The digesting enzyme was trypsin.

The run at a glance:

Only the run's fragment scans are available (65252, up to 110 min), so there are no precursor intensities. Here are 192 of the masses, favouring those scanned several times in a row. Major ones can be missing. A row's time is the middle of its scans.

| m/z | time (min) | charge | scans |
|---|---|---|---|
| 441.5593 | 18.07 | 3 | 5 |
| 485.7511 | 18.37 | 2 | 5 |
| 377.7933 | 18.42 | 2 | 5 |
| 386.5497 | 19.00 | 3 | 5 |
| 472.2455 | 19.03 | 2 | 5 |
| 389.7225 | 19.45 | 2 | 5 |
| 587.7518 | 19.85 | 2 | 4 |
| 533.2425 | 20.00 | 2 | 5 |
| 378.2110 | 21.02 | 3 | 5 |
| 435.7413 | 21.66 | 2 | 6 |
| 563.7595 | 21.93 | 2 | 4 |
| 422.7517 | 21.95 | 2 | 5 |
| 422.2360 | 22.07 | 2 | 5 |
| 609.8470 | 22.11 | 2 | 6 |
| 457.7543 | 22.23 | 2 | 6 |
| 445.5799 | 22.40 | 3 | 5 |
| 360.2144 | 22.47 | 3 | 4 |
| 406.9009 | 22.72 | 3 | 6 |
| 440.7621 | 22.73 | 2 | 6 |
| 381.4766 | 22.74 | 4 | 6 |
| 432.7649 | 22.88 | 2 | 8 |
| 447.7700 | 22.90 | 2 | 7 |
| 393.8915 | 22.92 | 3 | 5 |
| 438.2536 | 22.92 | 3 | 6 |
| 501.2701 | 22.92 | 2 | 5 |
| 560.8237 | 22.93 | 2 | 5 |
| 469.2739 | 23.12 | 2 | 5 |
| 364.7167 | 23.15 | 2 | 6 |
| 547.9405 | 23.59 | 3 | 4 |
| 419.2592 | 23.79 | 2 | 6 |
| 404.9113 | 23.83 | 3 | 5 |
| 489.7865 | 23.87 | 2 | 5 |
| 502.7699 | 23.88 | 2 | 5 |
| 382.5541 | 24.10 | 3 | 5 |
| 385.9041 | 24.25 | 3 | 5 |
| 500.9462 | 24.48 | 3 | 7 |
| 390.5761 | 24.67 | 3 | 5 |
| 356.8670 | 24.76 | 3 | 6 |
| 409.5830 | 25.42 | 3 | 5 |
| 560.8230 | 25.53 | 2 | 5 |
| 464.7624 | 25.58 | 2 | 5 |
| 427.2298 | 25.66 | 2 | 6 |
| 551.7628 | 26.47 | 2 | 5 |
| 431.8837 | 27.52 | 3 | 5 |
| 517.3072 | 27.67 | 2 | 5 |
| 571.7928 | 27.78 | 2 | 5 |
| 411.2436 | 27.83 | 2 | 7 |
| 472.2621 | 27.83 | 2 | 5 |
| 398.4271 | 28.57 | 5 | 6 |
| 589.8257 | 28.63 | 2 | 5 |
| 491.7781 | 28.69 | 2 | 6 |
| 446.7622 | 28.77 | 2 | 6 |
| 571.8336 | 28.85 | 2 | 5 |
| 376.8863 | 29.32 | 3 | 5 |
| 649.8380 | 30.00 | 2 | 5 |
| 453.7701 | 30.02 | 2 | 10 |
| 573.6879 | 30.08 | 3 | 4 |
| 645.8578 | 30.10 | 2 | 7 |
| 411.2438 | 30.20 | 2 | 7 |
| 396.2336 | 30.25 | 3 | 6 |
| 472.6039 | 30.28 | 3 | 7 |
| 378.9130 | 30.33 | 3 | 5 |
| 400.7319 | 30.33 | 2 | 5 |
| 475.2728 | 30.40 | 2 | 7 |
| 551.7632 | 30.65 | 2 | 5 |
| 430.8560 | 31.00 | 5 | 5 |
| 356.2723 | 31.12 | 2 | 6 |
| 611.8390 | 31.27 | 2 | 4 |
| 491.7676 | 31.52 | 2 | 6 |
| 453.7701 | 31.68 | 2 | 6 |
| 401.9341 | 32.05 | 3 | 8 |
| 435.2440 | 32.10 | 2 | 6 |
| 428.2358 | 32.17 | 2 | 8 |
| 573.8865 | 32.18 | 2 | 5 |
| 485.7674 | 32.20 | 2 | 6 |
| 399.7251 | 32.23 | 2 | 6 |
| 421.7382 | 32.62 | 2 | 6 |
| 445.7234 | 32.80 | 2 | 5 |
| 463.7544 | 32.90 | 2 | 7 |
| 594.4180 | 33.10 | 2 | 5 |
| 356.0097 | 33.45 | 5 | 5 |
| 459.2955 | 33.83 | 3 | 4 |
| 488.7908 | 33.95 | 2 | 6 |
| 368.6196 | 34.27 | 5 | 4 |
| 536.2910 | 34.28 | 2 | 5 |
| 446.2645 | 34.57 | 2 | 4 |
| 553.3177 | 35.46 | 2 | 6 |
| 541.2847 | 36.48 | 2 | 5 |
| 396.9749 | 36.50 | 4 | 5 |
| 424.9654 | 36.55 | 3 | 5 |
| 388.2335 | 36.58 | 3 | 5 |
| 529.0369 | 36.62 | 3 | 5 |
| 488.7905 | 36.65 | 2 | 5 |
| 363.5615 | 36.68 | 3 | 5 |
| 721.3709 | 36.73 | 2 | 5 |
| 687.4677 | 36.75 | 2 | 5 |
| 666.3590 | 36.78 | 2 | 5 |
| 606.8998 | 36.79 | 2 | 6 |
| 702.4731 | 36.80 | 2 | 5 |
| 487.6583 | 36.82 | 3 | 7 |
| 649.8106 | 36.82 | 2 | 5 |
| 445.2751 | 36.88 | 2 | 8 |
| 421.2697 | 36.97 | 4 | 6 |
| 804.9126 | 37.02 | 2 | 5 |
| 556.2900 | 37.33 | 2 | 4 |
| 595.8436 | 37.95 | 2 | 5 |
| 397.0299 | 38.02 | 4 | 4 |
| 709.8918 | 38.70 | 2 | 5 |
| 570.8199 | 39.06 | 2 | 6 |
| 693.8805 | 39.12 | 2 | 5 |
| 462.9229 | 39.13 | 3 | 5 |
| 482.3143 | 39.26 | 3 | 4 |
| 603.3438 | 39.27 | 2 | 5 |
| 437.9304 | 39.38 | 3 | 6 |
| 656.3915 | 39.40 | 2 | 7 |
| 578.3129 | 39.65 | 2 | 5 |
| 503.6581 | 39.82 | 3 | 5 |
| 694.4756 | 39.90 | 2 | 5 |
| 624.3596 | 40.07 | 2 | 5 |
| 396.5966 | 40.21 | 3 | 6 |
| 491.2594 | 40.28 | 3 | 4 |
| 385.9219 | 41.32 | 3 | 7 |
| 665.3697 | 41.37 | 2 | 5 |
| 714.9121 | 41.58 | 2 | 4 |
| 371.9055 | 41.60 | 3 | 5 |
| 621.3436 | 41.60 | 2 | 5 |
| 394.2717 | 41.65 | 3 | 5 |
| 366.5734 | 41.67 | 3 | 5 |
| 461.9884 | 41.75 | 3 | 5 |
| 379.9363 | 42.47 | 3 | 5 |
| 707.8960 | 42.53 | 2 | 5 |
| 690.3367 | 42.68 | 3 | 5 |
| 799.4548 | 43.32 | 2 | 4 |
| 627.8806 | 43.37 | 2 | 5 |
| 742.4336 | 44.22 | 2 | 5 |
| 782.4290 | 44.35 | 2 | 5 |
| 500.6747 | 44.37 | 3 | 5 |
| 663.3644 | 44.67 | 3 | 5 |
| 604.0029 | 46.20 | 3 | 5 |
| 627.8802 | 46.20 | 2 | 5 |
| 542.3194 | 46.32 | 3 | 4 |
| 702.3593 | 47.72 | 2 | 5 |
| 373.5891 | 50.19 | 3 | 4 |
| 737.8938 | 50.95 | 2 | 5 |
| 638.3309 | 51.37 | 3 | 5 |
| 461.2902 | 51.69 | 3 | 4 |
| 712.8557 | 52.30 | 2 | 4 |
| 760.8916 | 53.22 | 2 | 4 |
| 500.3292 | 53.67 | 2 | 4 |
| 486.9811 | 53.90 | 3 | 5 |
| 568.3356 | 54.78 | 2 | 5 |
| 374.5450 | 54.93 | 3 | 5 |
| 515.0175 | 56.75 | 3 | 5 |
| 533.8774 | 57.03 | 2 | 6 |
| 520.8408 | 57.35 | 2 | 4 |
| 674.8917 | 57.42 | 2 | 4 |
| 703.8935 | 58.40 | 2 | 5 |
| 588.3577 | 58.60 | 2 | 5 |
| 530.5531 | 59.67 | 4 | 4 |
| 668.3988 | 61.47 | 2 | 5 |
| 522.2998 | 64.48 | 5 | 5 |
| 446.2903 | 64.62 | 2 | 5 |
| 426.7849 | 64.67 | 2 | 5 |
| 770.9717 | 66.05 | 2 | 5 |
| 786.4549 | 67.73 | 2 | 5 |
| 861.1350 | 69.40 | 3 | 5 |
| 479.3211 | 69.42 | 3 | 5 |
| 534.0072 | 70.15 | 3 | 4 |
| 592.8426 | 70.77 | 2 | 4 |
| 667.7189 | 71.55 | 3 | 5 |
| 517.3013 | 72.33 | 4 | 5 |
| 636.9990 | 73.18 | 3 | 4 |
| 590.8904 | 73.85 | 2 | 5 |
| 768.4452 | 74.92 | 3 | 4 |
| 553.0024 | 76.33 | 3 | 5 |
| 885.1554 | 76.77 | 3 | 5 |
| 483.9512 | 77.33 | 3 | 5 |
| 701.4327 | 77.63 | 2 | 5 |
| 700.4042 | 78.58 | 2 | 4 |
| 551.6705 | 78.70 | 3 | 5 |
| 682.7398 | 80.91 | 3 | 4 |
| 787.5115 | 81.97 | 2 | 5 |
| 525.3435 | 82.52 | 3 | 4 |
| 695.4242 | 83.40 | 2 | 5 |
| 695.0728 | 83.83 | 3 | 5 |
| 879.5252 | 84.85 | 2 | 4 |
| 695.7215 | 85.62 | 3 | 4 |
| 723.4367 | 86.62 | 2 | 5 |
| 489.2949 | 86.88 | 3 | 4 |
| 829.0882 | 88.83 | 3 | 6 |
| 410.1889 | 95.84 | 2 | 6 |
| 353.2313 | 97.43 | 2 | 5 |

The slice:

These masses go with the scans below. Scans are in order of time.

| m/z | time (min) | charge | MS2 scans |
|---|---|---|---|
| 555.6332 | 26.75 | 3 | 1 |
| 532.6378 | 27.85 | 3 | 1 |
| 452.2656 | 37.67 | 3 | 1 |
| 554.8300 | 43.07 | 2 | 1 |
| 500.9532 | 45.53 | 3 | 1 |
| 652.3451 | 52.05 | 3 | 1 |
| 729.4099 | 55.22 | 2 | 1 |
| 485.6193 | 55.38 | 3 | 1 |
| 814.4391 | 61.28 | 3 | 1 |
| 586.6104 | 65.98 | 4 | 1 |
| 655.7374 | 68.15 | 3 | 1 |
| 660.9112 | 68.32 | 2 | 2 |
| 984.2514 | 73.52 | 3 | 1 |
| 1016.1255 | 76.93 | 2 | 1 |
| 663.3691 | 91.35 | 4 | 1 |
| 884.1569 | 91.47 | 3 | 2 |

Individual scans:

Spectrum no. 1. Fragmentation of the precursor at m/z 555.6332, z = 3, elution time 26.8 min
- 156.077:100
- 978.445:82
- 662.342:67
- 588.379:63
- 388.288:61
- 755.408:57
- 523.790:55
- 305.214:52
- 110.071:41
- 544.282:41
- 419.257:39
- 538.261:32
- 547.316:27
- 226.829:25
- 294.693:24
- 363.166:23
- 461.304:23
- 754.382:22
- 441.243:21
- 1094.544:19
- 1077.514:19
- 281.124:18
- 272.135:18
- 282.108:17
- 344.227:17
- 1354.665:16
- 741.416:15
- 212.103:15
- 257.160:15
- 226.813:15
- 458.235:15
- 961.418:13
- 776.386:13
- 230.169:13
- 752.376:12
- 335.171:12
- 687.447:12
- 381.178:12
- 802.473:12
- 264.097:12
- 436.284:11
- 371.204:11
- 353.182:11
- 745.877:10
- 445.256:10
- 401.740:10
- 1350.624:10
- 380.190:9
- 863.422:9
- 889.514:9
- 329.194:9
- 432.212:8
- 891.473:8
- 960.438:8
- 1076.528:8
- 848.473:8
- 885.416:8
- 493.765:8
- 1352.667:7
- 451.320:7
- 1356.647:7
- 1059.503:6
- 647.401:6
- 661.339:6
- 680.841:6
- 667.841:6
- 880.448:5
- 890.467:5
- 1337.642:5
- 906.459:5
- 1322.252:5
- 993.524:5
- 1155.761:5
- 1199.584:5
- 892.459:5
Ions assigned:
- y1 +H, 156.08
- y2 +K(tmtpro), 588.38
- y2²⁺, 294.69
- y3 +V, 687.45
- y3²⁺, 344.23
- y4 +D, 802.47
- y4²⁺, 401.74
- y5 +S, 889.51
- y5²⁺, 445.26
- b1 +(tmtpro)-N, 419.26
- b2 +Q, 547.32
- b3 +D, 662.34
- b4 +N, 776.39
- b5 +S, 863.42
- b6 +D, 978.45
- b7 +V, 1077.51
- b8²⁺ +K(tmtpro), 755.41
- y6-NH3²⁺, 493.77
- b6-H2O, 960.44
- b6-NH3, 961.42
- b7-H2O, 1059.50
- DVK(tmtpro) internal, 647.40
- H immonium, 110.07
- whole tag, 305.21
Rank 1: (tmtpro)-NQDNSDVK(tmtpro)H
Assignment confidence: 99%

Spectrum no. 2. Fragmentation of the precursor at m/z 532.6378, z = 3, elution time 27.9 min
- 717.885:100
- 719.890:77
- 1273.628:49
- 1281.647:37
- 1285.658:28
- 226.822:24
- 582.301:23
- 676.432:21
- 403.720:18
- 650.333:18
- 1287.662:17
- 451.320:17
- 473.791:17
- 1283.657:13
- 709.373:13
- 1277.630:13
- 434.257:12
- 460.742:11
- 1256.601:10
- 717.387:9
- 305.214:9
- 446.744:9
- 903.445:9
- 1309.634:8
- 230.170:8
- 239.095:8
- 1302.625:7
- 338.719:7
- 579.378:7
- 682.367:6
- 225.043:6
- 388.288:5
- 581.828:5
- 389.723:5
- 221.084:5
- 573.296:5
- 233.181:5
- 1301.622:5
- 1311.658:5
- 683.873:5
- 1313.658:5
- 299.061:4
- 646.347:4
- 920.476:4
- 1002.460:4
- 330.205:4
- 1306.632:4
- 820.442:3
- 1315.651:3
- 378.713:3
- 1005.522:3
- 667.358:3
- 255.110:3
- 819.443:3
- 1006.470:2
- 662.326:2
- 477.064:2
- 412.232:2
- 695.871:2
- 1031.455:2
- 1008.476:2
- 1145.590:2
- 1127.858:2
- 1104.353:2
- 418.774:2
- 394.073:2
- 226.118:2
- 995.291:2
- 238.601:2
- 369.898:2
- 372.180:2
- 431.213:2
Ions assigned:
- y1 +K(tmtpro), 451.32
- y2 +Q, 579.38
- y3 +P, 676.43
- y3²⁺, 338.72
- y5²⁺ +RN, 473.79
- y7²⁺ +TD, 581.83
- b1 +(tmtpro)-E, 434.26
- b3 +TD, 650.33
- b4²⁺ +R, 403.72
- b5 +N, 920.48
- b5²⁺, 460.74
- b7 +PQ, 1145.59
- b7²⁺, 573.30
- y3-NH3²⁺, 330.21
- b5-NH3, 903.45
- whole tag, 305.21
Rank 1: (tmtpro)-ETDRNPQK(tmtpro)
Assignment confidence: 99%

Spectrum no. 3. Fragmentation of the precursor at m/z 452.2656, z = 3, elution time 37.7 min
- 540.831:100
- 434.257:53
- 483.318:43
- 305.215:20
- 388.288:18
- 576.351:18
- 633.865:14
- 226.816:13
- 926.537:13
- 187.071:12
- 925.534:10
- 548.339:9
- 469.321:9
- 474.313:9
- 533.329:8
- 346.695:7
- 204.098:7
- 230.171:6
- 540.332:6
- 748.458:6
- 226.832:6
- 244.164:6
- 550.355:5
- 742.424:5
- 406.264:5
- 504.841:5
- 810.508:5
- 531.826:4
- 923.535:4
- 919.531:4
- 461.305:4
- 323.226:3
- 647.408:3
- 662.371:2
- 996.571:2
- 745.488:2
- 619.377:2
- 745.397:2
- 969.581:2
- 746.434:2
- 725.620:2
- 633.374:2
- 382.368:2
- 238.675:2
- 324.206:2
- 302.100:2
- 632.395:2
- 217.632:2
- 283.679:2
Ions assigned:
- y2 +NA, 204.10
- b1 +(tmtpro)-E, 434.26
- b2 +V, 533.33
- b3²⁺ +K(tmtpro), 483.32
- b4²⁺ +D, 540.83
- b5²⁺ +A, 576.35
- b6²⁺ +N, 633.37
- y2-NH3, 187.07
- b3-H2O²⁺, 474.31
- b4-H2O²⁺, 531.83
- a1, 406.26
- K(tmtpro)D internal, 548.34
- K(tmtpro)DA internal, 619.38
- VK(tmtpro)D internal, 647.41
- whole tag, 305.22
Rank 1: (tmtpro)-EVK(tmtpro)DANA
Assignment confidence: 99%

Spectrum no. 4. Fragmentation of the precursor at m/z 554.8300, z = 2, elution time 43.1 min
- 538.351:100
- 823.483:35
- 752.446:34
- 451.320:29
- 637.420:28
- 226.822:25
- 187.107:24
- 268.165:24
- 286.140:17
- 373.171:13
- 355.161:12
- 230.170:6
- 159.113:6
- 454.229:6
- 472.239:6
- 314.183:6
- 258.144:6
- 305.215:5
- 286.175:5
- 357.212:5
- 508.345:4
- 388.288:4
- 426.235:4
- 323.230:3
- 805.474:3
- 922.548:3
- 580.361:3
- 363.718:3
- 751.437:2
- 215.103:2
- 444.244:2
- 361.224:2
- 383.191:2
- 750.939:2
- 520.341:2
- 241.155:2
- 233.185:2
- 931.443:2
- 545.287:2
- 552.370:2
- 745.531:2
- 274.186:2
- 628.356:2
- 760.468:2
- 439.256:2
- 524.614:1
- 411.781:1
Ions assigned:
- y1 +K(tmtpro), 451.32
- y2 +S, 538.35
- y3 +V, 637.42
- y4 +D, 752.45
- y5 +A, 823.48
- y6 +V, 922.55
- b2 +VS, 187.11
- b3 +V, 286.18
- b4 +A, 357.21
- b5 +D, 472.24
- y2-H2O, 520.34
- y5-H2O, 805.47
- b3-H2O, 268.17
- b5-H2O, 454.23
- a2, 159.11
- a5, 444.24
- DV internal, 215.10
- SVA internal, 258.14
- VAD internal, 286.14
- SVAD internal, 373.17
- whole tag, 305.22
Rank 1: VSVADVSK(tmtpro)
Assignment confidence: 99%

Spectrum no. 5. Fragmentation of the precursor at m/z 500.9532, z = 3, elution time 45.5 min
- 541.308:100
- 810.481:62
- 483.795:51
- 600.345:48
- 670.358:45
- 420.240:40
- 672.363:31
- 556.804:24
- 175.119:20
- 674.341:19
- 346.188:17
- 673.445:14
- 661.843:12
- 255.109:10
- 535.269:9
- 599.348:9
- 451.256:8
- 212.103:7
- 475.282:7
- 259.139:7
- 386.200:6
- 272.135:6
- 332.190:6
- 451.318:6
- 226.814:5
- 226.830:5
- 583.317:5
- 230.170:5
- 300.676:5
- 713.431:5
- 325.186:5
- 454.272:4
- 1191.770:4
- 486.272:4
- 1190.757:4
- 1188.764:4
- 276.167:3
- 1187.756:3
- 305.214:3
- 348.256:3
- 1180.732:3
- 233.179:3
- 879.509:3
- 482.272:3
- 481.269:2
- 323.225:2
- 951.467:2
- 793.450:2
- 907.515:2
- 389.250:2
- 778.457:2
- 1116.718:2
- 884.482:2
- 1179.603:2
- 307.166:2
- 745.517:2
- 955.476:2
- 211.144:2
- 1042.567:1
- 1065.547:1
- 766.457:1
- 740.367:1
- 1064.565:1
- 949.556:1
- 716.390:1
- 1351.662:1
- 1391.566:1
Ions assigned:
- y1 +R, 175.12
- y2 +T, 276.17
- y3 +I, 389.25
- y5 +PN, 600.35
- y5²⁺, 300.68
- y6 +L, 713.43
- y7 +P, 810.48
- y8²⁺ +R, 483.80
- y9²⁺ +D, 541.31
- b1 +(tmtpro)-D, 420.24
- b2 +D, 535.27
- b3²⁺ +R, 346.19
- b5²⁺ +PL, 451.26
- b7²⁺ +PN, 556.80
- y2-NH3, 259.14
- y5-NH3, 583.32
- y7-NH3, 793.45
- y8-NH3, 949.56
- y8-NH3²⁺, 475.28
- b3-NH3, 674.34
- b4-NH3²⁺, 386.20
- b5-NH3, 884.48
- PL internal, 211.14
- PN internal, 212.10
- DR internal, 272.14
- LPN internal, 325.19
- DRPL internal, 482.27
- whole tag, 305.21
Rank 1: (tmtpro)-DDRPLPNITR
Assignment confidence: 99%

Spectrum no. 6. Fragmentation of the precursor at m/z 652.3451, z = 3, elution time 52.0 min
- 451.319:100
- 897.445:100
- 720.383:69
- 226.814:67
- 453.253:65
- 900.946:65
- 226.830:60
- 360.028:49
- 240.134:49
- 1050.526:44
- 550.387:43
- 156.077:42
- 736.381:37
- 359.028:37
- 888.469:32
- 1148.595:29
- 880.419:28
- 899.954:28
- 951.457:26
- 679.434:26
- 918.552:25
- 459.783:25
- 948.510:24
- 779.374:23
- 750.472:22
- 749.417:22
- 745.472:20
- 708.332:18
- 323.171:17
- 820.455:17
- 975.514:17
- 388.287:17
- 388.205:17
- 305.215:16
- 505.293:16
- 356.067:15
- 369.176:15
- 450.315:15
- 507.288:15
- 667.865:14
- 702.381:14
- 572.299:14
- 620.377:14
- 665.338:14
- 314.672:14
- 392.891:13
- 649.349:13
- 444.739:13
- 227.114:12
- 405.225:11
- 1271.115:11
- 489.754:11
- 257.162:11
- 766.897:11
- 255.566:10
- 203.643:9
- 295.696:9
Ions assigned:
- y3 +MVR, 405.23
- y6 +SSE, 708.33
- y7 +A, 779.37
- y8 +T, 880.42
- y9 +A, 951.46
- y10 +V, 1050.53
- b5²⁺, 453.25
- b10²⁺, 667.87
- y2-NH3, 257.16
- y3-NH3, 388.21
- b5-NH3, 888.47
- b5-NH3²⁺, 444.74
- b11-H2O²⁺, 702.38
- b12-H2O²⁺, 766.90
- whole tag, 305.22
Rank 1: (tmtpro)-IRDTDVATASSEMVR
Assignment confidence: 99%

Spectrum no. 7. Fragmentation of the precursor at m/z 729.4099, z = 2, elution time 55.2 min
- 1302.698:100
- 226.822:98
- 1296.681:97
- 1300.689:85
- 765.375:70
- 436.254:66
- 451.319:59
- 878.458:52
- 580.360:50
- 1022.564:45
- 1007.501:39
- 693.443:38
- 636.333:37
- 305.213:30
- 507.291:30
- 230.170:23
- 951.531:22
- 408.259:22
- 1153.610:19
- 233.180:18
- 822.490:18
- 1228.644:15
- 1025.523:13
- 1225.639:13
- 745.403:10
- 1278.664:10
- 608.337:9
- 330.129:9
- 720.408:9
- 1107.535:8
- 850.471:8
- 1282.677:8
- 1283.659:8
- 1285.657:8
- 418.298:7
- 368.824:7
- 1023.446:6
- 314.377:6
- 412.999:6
Ions assigned:
- y1 +K(tmtpro), 451.32
- y2 +E, 580.36
- y3 +I, 693.44
- y4 +E, 822.49
- y5 +E, 951.53
- y6 +A, 1022.56
- b1 +(tmtpro)-M, 436.25
- b2 +A, 507.29
- b3 +E, 636.33
- b4 +E, 765.38
- b5 +I, 878.46
- b6 +E, 1007.50
- a1, 408.26
- a3, 608.34
- precursor-H2O²⁺, 720.41
- AEE internal, 330.13
- whole tag, 305.21
Rank 1: (tmtpro)-MAEEIEK(tmtpro)
Assignment confidence: 99%

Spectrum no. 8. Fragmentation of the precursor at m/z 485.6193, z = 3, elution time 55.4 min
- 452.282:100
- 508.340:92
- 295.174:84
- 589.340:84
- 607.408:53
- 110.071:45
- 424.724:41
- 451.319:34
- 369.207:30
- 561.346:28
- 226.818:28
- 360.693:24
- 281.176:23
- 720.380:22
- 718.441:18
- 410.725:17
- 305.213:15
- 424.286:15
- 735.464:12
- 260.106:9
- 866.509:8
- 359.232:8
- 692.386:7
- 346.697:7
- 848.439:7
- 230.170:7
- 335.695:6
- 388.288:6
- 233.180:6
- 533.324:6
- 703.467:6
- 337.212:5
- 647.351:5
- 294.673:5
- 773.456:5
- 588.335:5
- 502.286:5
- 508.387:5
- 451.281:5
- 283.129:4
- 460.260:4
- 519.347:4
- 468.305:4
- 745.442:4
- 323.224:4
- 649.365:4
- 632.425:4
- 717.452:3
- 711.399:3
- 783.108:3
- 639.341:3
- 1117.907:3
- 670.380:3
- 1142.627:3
Ions assigned:
- y1 +K(tmtpro), 451.32
- y2 +G, 508.34
- y3 +V, 607.41
- y4 +Q, 735.46
- y5 +M, 866.51
- y6²⁺ +H, 502.29
- b1 +(tmtpro)-F, 452.28
- b2 +H, 589.34
- b2²⁺, 295.17
- b3 +M, 720.38
- b3²⁺, 360.69
- b4 +Q, 848.44
- b4²⁺, 424.72
- y4-H2O, 717.45
- y4-NH3, 718.44
- a1, 424.29
- a2, 561.35
- a3, 692.39
- MQ internal, 260.11
- H immonium, 110.07
- whole tag, 305.21
Rank 1: (tmtpro)-FHMQVGK(tmtpro)
Assignment confidence: 99%

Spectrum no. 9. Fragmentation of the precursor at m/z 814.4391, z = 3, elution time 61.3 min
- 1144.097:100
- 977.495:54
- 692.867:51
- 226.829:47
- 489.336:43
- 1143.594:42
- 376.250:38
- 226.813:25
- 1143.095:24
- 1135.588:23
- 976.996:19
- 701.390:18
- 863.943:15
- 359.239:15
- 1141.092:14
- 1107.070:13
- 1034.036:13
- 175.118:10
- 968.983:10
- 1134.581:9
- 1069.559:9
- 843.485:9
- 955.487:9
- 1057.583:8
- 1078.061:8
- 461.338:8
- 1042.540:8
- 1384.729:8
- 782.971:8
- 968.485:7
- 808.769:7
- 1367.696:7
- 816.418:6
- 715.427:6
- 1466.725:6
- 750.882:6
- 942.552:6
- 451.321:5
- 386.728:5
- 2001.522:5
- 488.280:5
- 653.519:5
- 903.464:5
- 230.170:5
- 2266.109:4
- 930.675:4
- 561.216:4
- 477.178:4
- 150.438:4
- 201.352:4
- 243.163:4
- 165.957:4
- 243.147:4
Ions assigned:
- y1 +R, 175.12
- y3 +AI, 359.24
- y4 +E, 488.28
- y6 +VN, 701.39
- y7 +D, 816.42
- y12, 1384.73
- y12²⁺, 692.87
- y16²⁺, 863.94
- y18²⁺ +PE, 977.00
- b1 +(tmtpro)-A, 376.25
- b2 +I, 489.34
- b4 +PE, 715.43
- b6 +GA, 843.49
- b7 +V, 942.55
- b8 +D, 1057.58
- y8-NH3, 955.49
- y12-NH3, 1367.70
- y18-NH3²⁺, 968.49
- a2, 461.34
- precursor-NH3³⁺, 808.77
- y18-NH3²⁺+i, 968.98
Rank 1: (tmtpro)-AIPEGAVDNGQLRDVNEAIR
Assignment confidence: 99%

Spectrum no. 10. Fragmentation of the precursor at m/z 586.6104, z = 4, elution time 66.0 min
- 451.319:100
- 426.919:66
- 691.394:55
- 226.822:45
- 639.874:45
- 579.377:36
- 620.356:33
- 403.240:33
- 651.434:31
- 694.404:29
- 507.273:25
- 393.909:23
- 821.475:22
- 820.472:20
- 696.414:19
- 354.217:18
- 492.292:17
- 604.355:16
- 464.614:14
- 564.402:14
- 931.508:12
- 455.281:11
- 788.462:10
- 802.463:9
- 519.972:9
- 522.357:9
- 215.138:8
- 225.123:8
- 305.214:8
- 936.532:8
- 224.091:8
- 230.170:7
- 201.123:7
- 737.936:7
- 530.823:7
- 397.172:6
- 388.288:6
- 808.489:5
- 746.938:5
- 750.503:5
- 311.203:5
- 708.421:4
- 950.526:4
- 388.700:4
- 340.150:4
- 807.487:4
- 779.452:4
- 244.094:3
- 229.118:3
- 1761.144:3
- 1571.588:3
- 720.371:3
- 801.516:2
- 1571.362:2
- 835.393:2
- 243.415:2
Ions assigned:
- y1 +K(tmtpro), 451.32
- y2 +L, 564.40
- y3 +S, 651.43
- y4 +V, 750.50
- b3³⁺ +(tmtpro)-HGK(tmtpro), 311.20
- b4²⁺ +E, 530.82
- b4³⁺, 354.22
- b5²⁺ +F, 604.36
- b5³⁺, 403.24
- b6²⁺ +A, 639.87
- b6³⁺, 426.92
- b7²⁺ +I, 696.41
- b7³⁺, 464.61
- b8²⁺ +T, 746.94
- b8-H2O²⁺, 737.94
- b9-H2O²⁺, 788.46
- TV internal, 201.12
- IT internal, 215.14
- whole tag, 305.21
Rank 1: (tmtpro)-HGK(tmtpro)EFAITTVSLK(tmtpro)
Assignment confidence: 99%

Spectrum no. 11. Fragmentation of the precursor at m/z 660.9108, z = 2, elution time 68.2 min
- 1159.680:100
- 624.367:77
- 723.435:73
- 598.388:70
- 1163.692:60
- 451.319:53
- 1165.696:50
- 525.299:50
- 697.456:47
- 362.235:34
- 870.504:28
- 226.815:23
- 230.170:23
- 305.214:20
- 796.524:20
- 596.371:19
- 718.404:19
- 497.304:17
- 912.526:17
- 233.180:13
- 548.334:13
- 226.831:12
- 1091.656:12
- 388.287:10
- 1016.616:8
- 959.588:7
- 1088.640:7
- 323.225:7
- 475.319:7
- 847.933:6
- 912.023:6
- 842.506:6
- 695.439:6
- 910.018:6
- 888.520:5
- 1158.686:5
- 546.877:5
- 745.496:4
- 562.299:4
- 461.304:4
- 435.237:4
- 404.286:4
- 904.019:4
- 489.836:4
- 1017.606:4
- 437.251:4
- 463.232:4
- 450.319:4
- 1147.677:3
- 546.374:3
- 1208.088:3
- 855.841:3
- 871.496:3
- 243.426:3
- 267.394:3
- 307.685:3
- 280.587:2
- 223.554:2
Ions assigned: none
Rank 1: no reliable match

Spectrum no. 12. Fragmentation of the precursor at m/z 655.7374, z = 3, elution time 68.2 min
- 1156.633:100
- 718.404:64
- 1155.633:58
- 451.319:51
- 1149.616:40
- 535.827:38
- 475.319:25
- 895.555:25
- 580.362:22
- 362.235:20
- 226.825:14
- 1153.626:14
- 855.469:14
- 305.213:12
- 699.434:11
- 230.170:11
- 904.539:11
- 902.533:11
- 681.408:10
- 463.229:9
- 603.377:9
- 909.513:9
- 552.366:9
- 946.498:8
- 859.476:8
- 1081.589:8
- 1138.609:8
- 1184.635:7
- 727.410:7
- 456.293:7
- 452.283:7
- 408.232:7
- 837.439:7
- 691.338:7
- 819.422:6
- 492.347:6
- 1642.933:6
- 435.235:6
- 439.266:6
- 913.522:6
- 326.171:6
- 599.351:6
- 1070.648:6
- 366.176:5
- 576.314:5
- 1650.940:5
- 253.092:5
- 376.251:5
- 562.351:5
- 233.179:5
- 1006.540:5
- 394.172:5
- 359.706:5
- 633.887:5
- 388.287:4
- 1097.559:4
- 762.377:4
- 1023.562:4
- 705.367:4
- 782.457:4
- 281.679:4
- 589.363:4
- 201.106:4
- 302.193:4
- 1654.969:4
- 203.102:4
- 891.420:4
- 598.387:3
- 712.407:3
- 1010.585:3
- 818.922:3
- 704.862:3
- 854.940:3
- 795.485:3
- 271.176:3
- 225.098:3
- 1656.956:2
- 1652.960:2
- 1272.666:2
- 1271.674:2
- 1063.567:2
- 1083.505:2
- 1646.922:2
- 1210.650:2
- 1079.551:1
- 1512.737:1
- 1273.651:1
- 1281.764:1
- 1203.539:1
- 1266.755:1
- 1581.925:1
Ions assigned:
- y1 +K(tmtpro), 451.32
- y2 +T, 552.37
- y3 +F, 699.43
- y5 +PV, 895.56
- y6 +D, 1010.59
- y8²⁺ +FK(tmtpro), 795.49
- b1 +(tmtpro)-A, 376.25
- b4 +FK(tmtpro)D, 1070.65
- b4²⁺, 535.83
- b6²⁺ +PV, 633.89
- whole tag, 305.21
Rank 1: (tmtpro)-AFK(tmtpro)DPVFTK(tmtpro)
Assignment confidence: 99%
Looks chimeric with: (tmtpro)-GLQDPMPIDHIDAETTEK(tmtpro) (4+, m/z 655.35): b2 475.32, y2 580.36, b3 603.38, y3 681.41, b4 718.40, y4 782.46, b6 946.50, y7 1097.56, b8 1156.63, y8 1210.65

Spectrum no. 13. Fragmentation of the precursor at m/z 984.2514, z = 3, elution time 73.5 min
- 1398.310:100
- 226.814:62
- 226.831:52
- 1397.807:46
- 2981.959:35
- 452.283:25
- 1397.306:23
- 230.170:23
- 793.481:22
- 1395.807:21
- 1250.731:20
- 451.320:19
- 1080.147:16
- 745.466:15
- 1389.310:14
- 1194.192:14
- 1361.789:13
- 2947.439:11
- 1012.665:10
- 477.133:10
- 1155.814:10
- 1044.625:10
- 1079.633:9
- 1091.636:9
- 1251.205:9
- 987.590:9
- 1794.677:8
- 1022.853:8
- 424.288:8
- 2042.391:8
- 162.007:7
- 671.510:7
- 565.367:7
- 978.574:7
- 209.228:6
Ions assigned:
- y1 +K(tmtpro), 451.32
- y3 +K(tmtpro)E, 1012.67
- y12²⁺, 1079.63
- b1 +(tmtpro)-F, 452.28
- b2 +L, 565.37
- b4 +LD, 793.48
- b6 +AN, 978.57
- b7 +L, 1091.64
- b15²⁺, 1250.73
- a1, 424.29
Rank 1: (tmtpro)-FLLDANLGK(tmtpro)GEGDK(tmtpro)EK(tmtpro)
Assignment confidence: 90%

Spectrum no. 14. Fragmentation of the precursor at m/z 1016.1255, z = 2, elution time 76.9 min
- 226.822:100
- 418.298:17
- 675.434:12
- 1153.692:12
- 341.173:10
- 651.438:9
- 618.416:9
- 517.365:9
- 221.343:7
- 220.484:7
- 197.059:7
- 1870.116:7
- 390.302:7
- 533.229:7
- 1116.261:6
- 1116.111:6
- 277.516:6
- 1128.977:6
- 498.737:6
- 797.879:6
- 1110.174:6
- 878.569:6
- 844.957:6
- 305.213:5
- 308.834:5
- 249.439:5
Ions assigned:
- y3 +LSK(tmtpro), 651.44
- y5 +LN, 878.57
- b1 +(tmtpro)-I, 418.30
- b2 +V, 517.37
- b3 +T, 618.42
- b4 +G, 675.43
- b9, 1153.69
- a1, 390.30
- whole tag, 305.21
Rank 1: (tmtpro)-IVTGPQGPVLNLSK(tmtpro)
Assignment confidence: 90%

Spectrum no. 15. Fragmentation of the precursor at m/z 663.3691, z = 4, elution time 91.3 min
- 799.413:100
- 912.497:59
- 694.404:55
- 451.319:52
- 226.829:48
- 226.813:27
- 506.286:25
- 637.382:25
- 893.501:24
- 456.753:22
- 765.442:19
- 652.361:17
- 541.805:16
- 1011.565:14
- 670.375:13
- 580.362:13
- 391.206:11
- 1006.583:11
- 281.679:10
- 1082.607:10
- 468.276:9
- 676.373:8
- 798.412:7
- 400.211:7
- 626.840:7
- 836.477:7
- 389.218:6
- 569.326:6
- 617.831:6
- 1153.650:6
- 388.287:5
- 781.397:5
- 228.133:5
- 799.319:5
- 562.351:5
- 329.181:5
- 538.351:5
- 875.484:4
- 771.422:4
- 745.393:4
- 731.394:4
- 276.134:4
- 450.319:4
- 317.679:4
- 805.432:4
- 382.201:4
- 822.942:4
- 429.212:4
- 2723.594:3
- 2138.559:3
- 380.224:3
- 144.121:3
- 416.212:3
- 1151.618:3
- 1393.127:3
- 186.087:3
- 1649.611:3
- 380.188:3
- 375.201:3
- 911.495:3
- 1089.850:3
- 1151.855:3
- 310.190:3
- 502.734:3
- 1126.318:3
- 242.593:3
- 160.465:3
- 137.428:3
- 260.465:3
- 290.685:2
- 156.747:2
Ions assigned:
- y1 +K(tmtpro), 451.32
- y2 +E, 580.36
- y2²⁺, 290.69
- y3 +G, 637.38
- y4 +G, 694.40
- y5 +A, 765.44
- y6 +A, 836.48
- y7 +G, 893.50
- y8 +L, 1006.58
- y9 +F, 1153.65
- b1 +(tmtpro)-Y, 468.28
- b2 +T, 569.33
- b3 +T, 670.38
- b4 +E, 799.41
- b5 +I, 912.50
- b6 +V, 1011.57
- b7 +A, 1082.61
- y2-H2O, 562.35
- y2-H2O²⁺, 281.68
- y3-H2O²⁺, 310.19
- y7-H2O, 875.48
- b3-H2O, 652.36
- b4-H2O, 781.40
- b8-H2O, 1151.62
- a4, 771.42
- AGG internal, 186.09
- VQ internal, 228.13
- QF internal, 276.13
- TVQ internal, 329.18
- VQF internal, 375.20
- QFL internal, 389.22
- STVQ internal, 416.21
Rank 1: (tmtpro)-YTTEIVASTVQFLGAAGGEK(tmtpro)
Assignment confidence: 99%

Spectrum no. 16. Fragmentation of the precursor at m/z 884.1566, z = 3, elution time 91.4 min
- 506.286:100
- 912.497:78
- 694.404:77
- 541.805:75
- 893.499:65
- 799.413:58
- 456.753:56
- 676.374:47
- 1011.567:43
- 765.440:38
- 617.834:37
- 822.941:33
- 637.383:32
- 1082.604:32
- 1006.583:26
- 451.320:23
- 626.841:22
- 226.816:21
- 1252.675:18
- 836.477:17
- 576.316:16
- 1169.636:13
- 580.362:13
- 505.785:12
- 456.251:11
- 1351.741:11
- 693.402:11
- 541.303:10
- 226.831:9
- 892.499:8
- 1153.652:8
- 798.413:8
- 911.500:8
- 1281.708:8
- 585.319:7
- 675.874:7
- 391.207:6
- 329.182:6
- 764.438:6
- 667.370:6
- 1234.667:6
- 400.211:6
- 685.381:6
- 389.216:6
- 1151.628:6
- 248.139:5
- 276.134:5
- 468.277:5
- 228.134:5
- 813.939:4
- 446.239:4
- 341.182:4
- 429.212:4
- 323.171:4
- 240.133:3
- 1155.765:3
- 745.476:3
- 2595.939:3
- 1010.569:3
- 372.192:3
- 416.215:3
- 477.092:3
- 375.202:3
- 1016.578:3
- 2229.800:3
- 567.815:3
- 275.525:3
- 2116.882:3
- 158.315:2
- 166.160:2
The same neutral mass as scan 15, in a different charge state and at about the same time. The peaks in common include that scan's y2, y3, y4, y5, y6, y7, y8 and y9.
Ions assigned:
- y1 +K(tmtpro), 451.32
- y2 +E, 580.36
- y3 +G, 637.38
- y4 +G, 694.40
- y5 +A, 765.44
- y6 +A, 836.48
- y7 +G, 893.50
- y8 +L, 1006.58
- y9 +F, 1153.65
- y10 +Q, 1281.71
- b1 +(tmtpro)-Y, 468.28
- b4 +TTE, 799.41
- b5 +I, 912.50
- b6 +V, 1011.57
- b7 +A, 1082.60
- b8 +S, 1169.64
- b8-H2O, 1151.63
- b9-H2O, 1252.68
- b10-H2O, 1351.74
- VQ internal, 228.13
- QF-CO internal, 248.14
- QF internal, 276.13
- TVQ internal, 329.18
- VQF internal, 375.20
- QFL internal, 389.22
- STVQ internal, 416.22
- QFLG internal, 446.24
Rank 1: (tmtpro)-YTTEIVASTVQFLGAAGGEK(tmtpro)
Assignment confidence: 99%

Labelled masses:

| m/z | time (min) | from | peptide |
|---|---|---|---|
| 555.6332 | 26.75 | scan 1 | (tmtpro)-NQDNSDVK(tmtpro)H |
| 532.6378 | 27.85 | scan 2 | (tmtpro)-ETDRNPQK(tmtpro) |
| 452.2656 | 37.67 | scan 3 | (tmtpro)-EVK(tmtpro)DANA |
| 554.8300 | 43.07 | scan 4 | VSVADVSK(tmtpro) |
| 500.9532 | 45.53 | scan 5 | (tmtpro)-DDRPLPNITR |
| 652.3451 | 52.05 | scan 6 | (tmtpro)-IRDTDVATASSEMVR |
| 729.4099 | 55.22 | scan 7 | (tmtpro)-MAEEIEK(tmtpro) |
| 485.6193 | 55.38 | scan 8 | (tmtpro)-FHMQVGK(tmtpro) |
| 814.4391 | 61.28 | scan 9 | (tmtpro)-AIPEGAVDNGQLRDVNEAIR |
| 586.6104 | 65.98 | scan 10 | (tmtpro)-HGK(tmtpro)EFAITTVSLK(tmtpro) |
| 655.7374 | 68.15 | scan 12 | (tmtpro)-AFK(tmtpro)DPVFTK(tmtpro) |
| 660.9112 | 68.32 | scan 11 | unknown |
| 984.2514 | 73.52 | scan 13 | (tmtpro)-FLLDANLGK(tmtpro)GEGDK(tmtpro)EK(tmtpro) |
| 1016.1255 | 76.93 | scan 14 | (tmtpro)-IVTGPQGPVLNLSK(tmtpro) |
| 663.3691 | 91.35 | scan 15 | (tmtpro)-YTTEIVASTVQFLGAAGGEK(tmtpro) |
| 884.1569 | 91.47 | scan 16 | (tmtpro)-YTTEIVASTVQFLGAAGGEK(tmtpro) |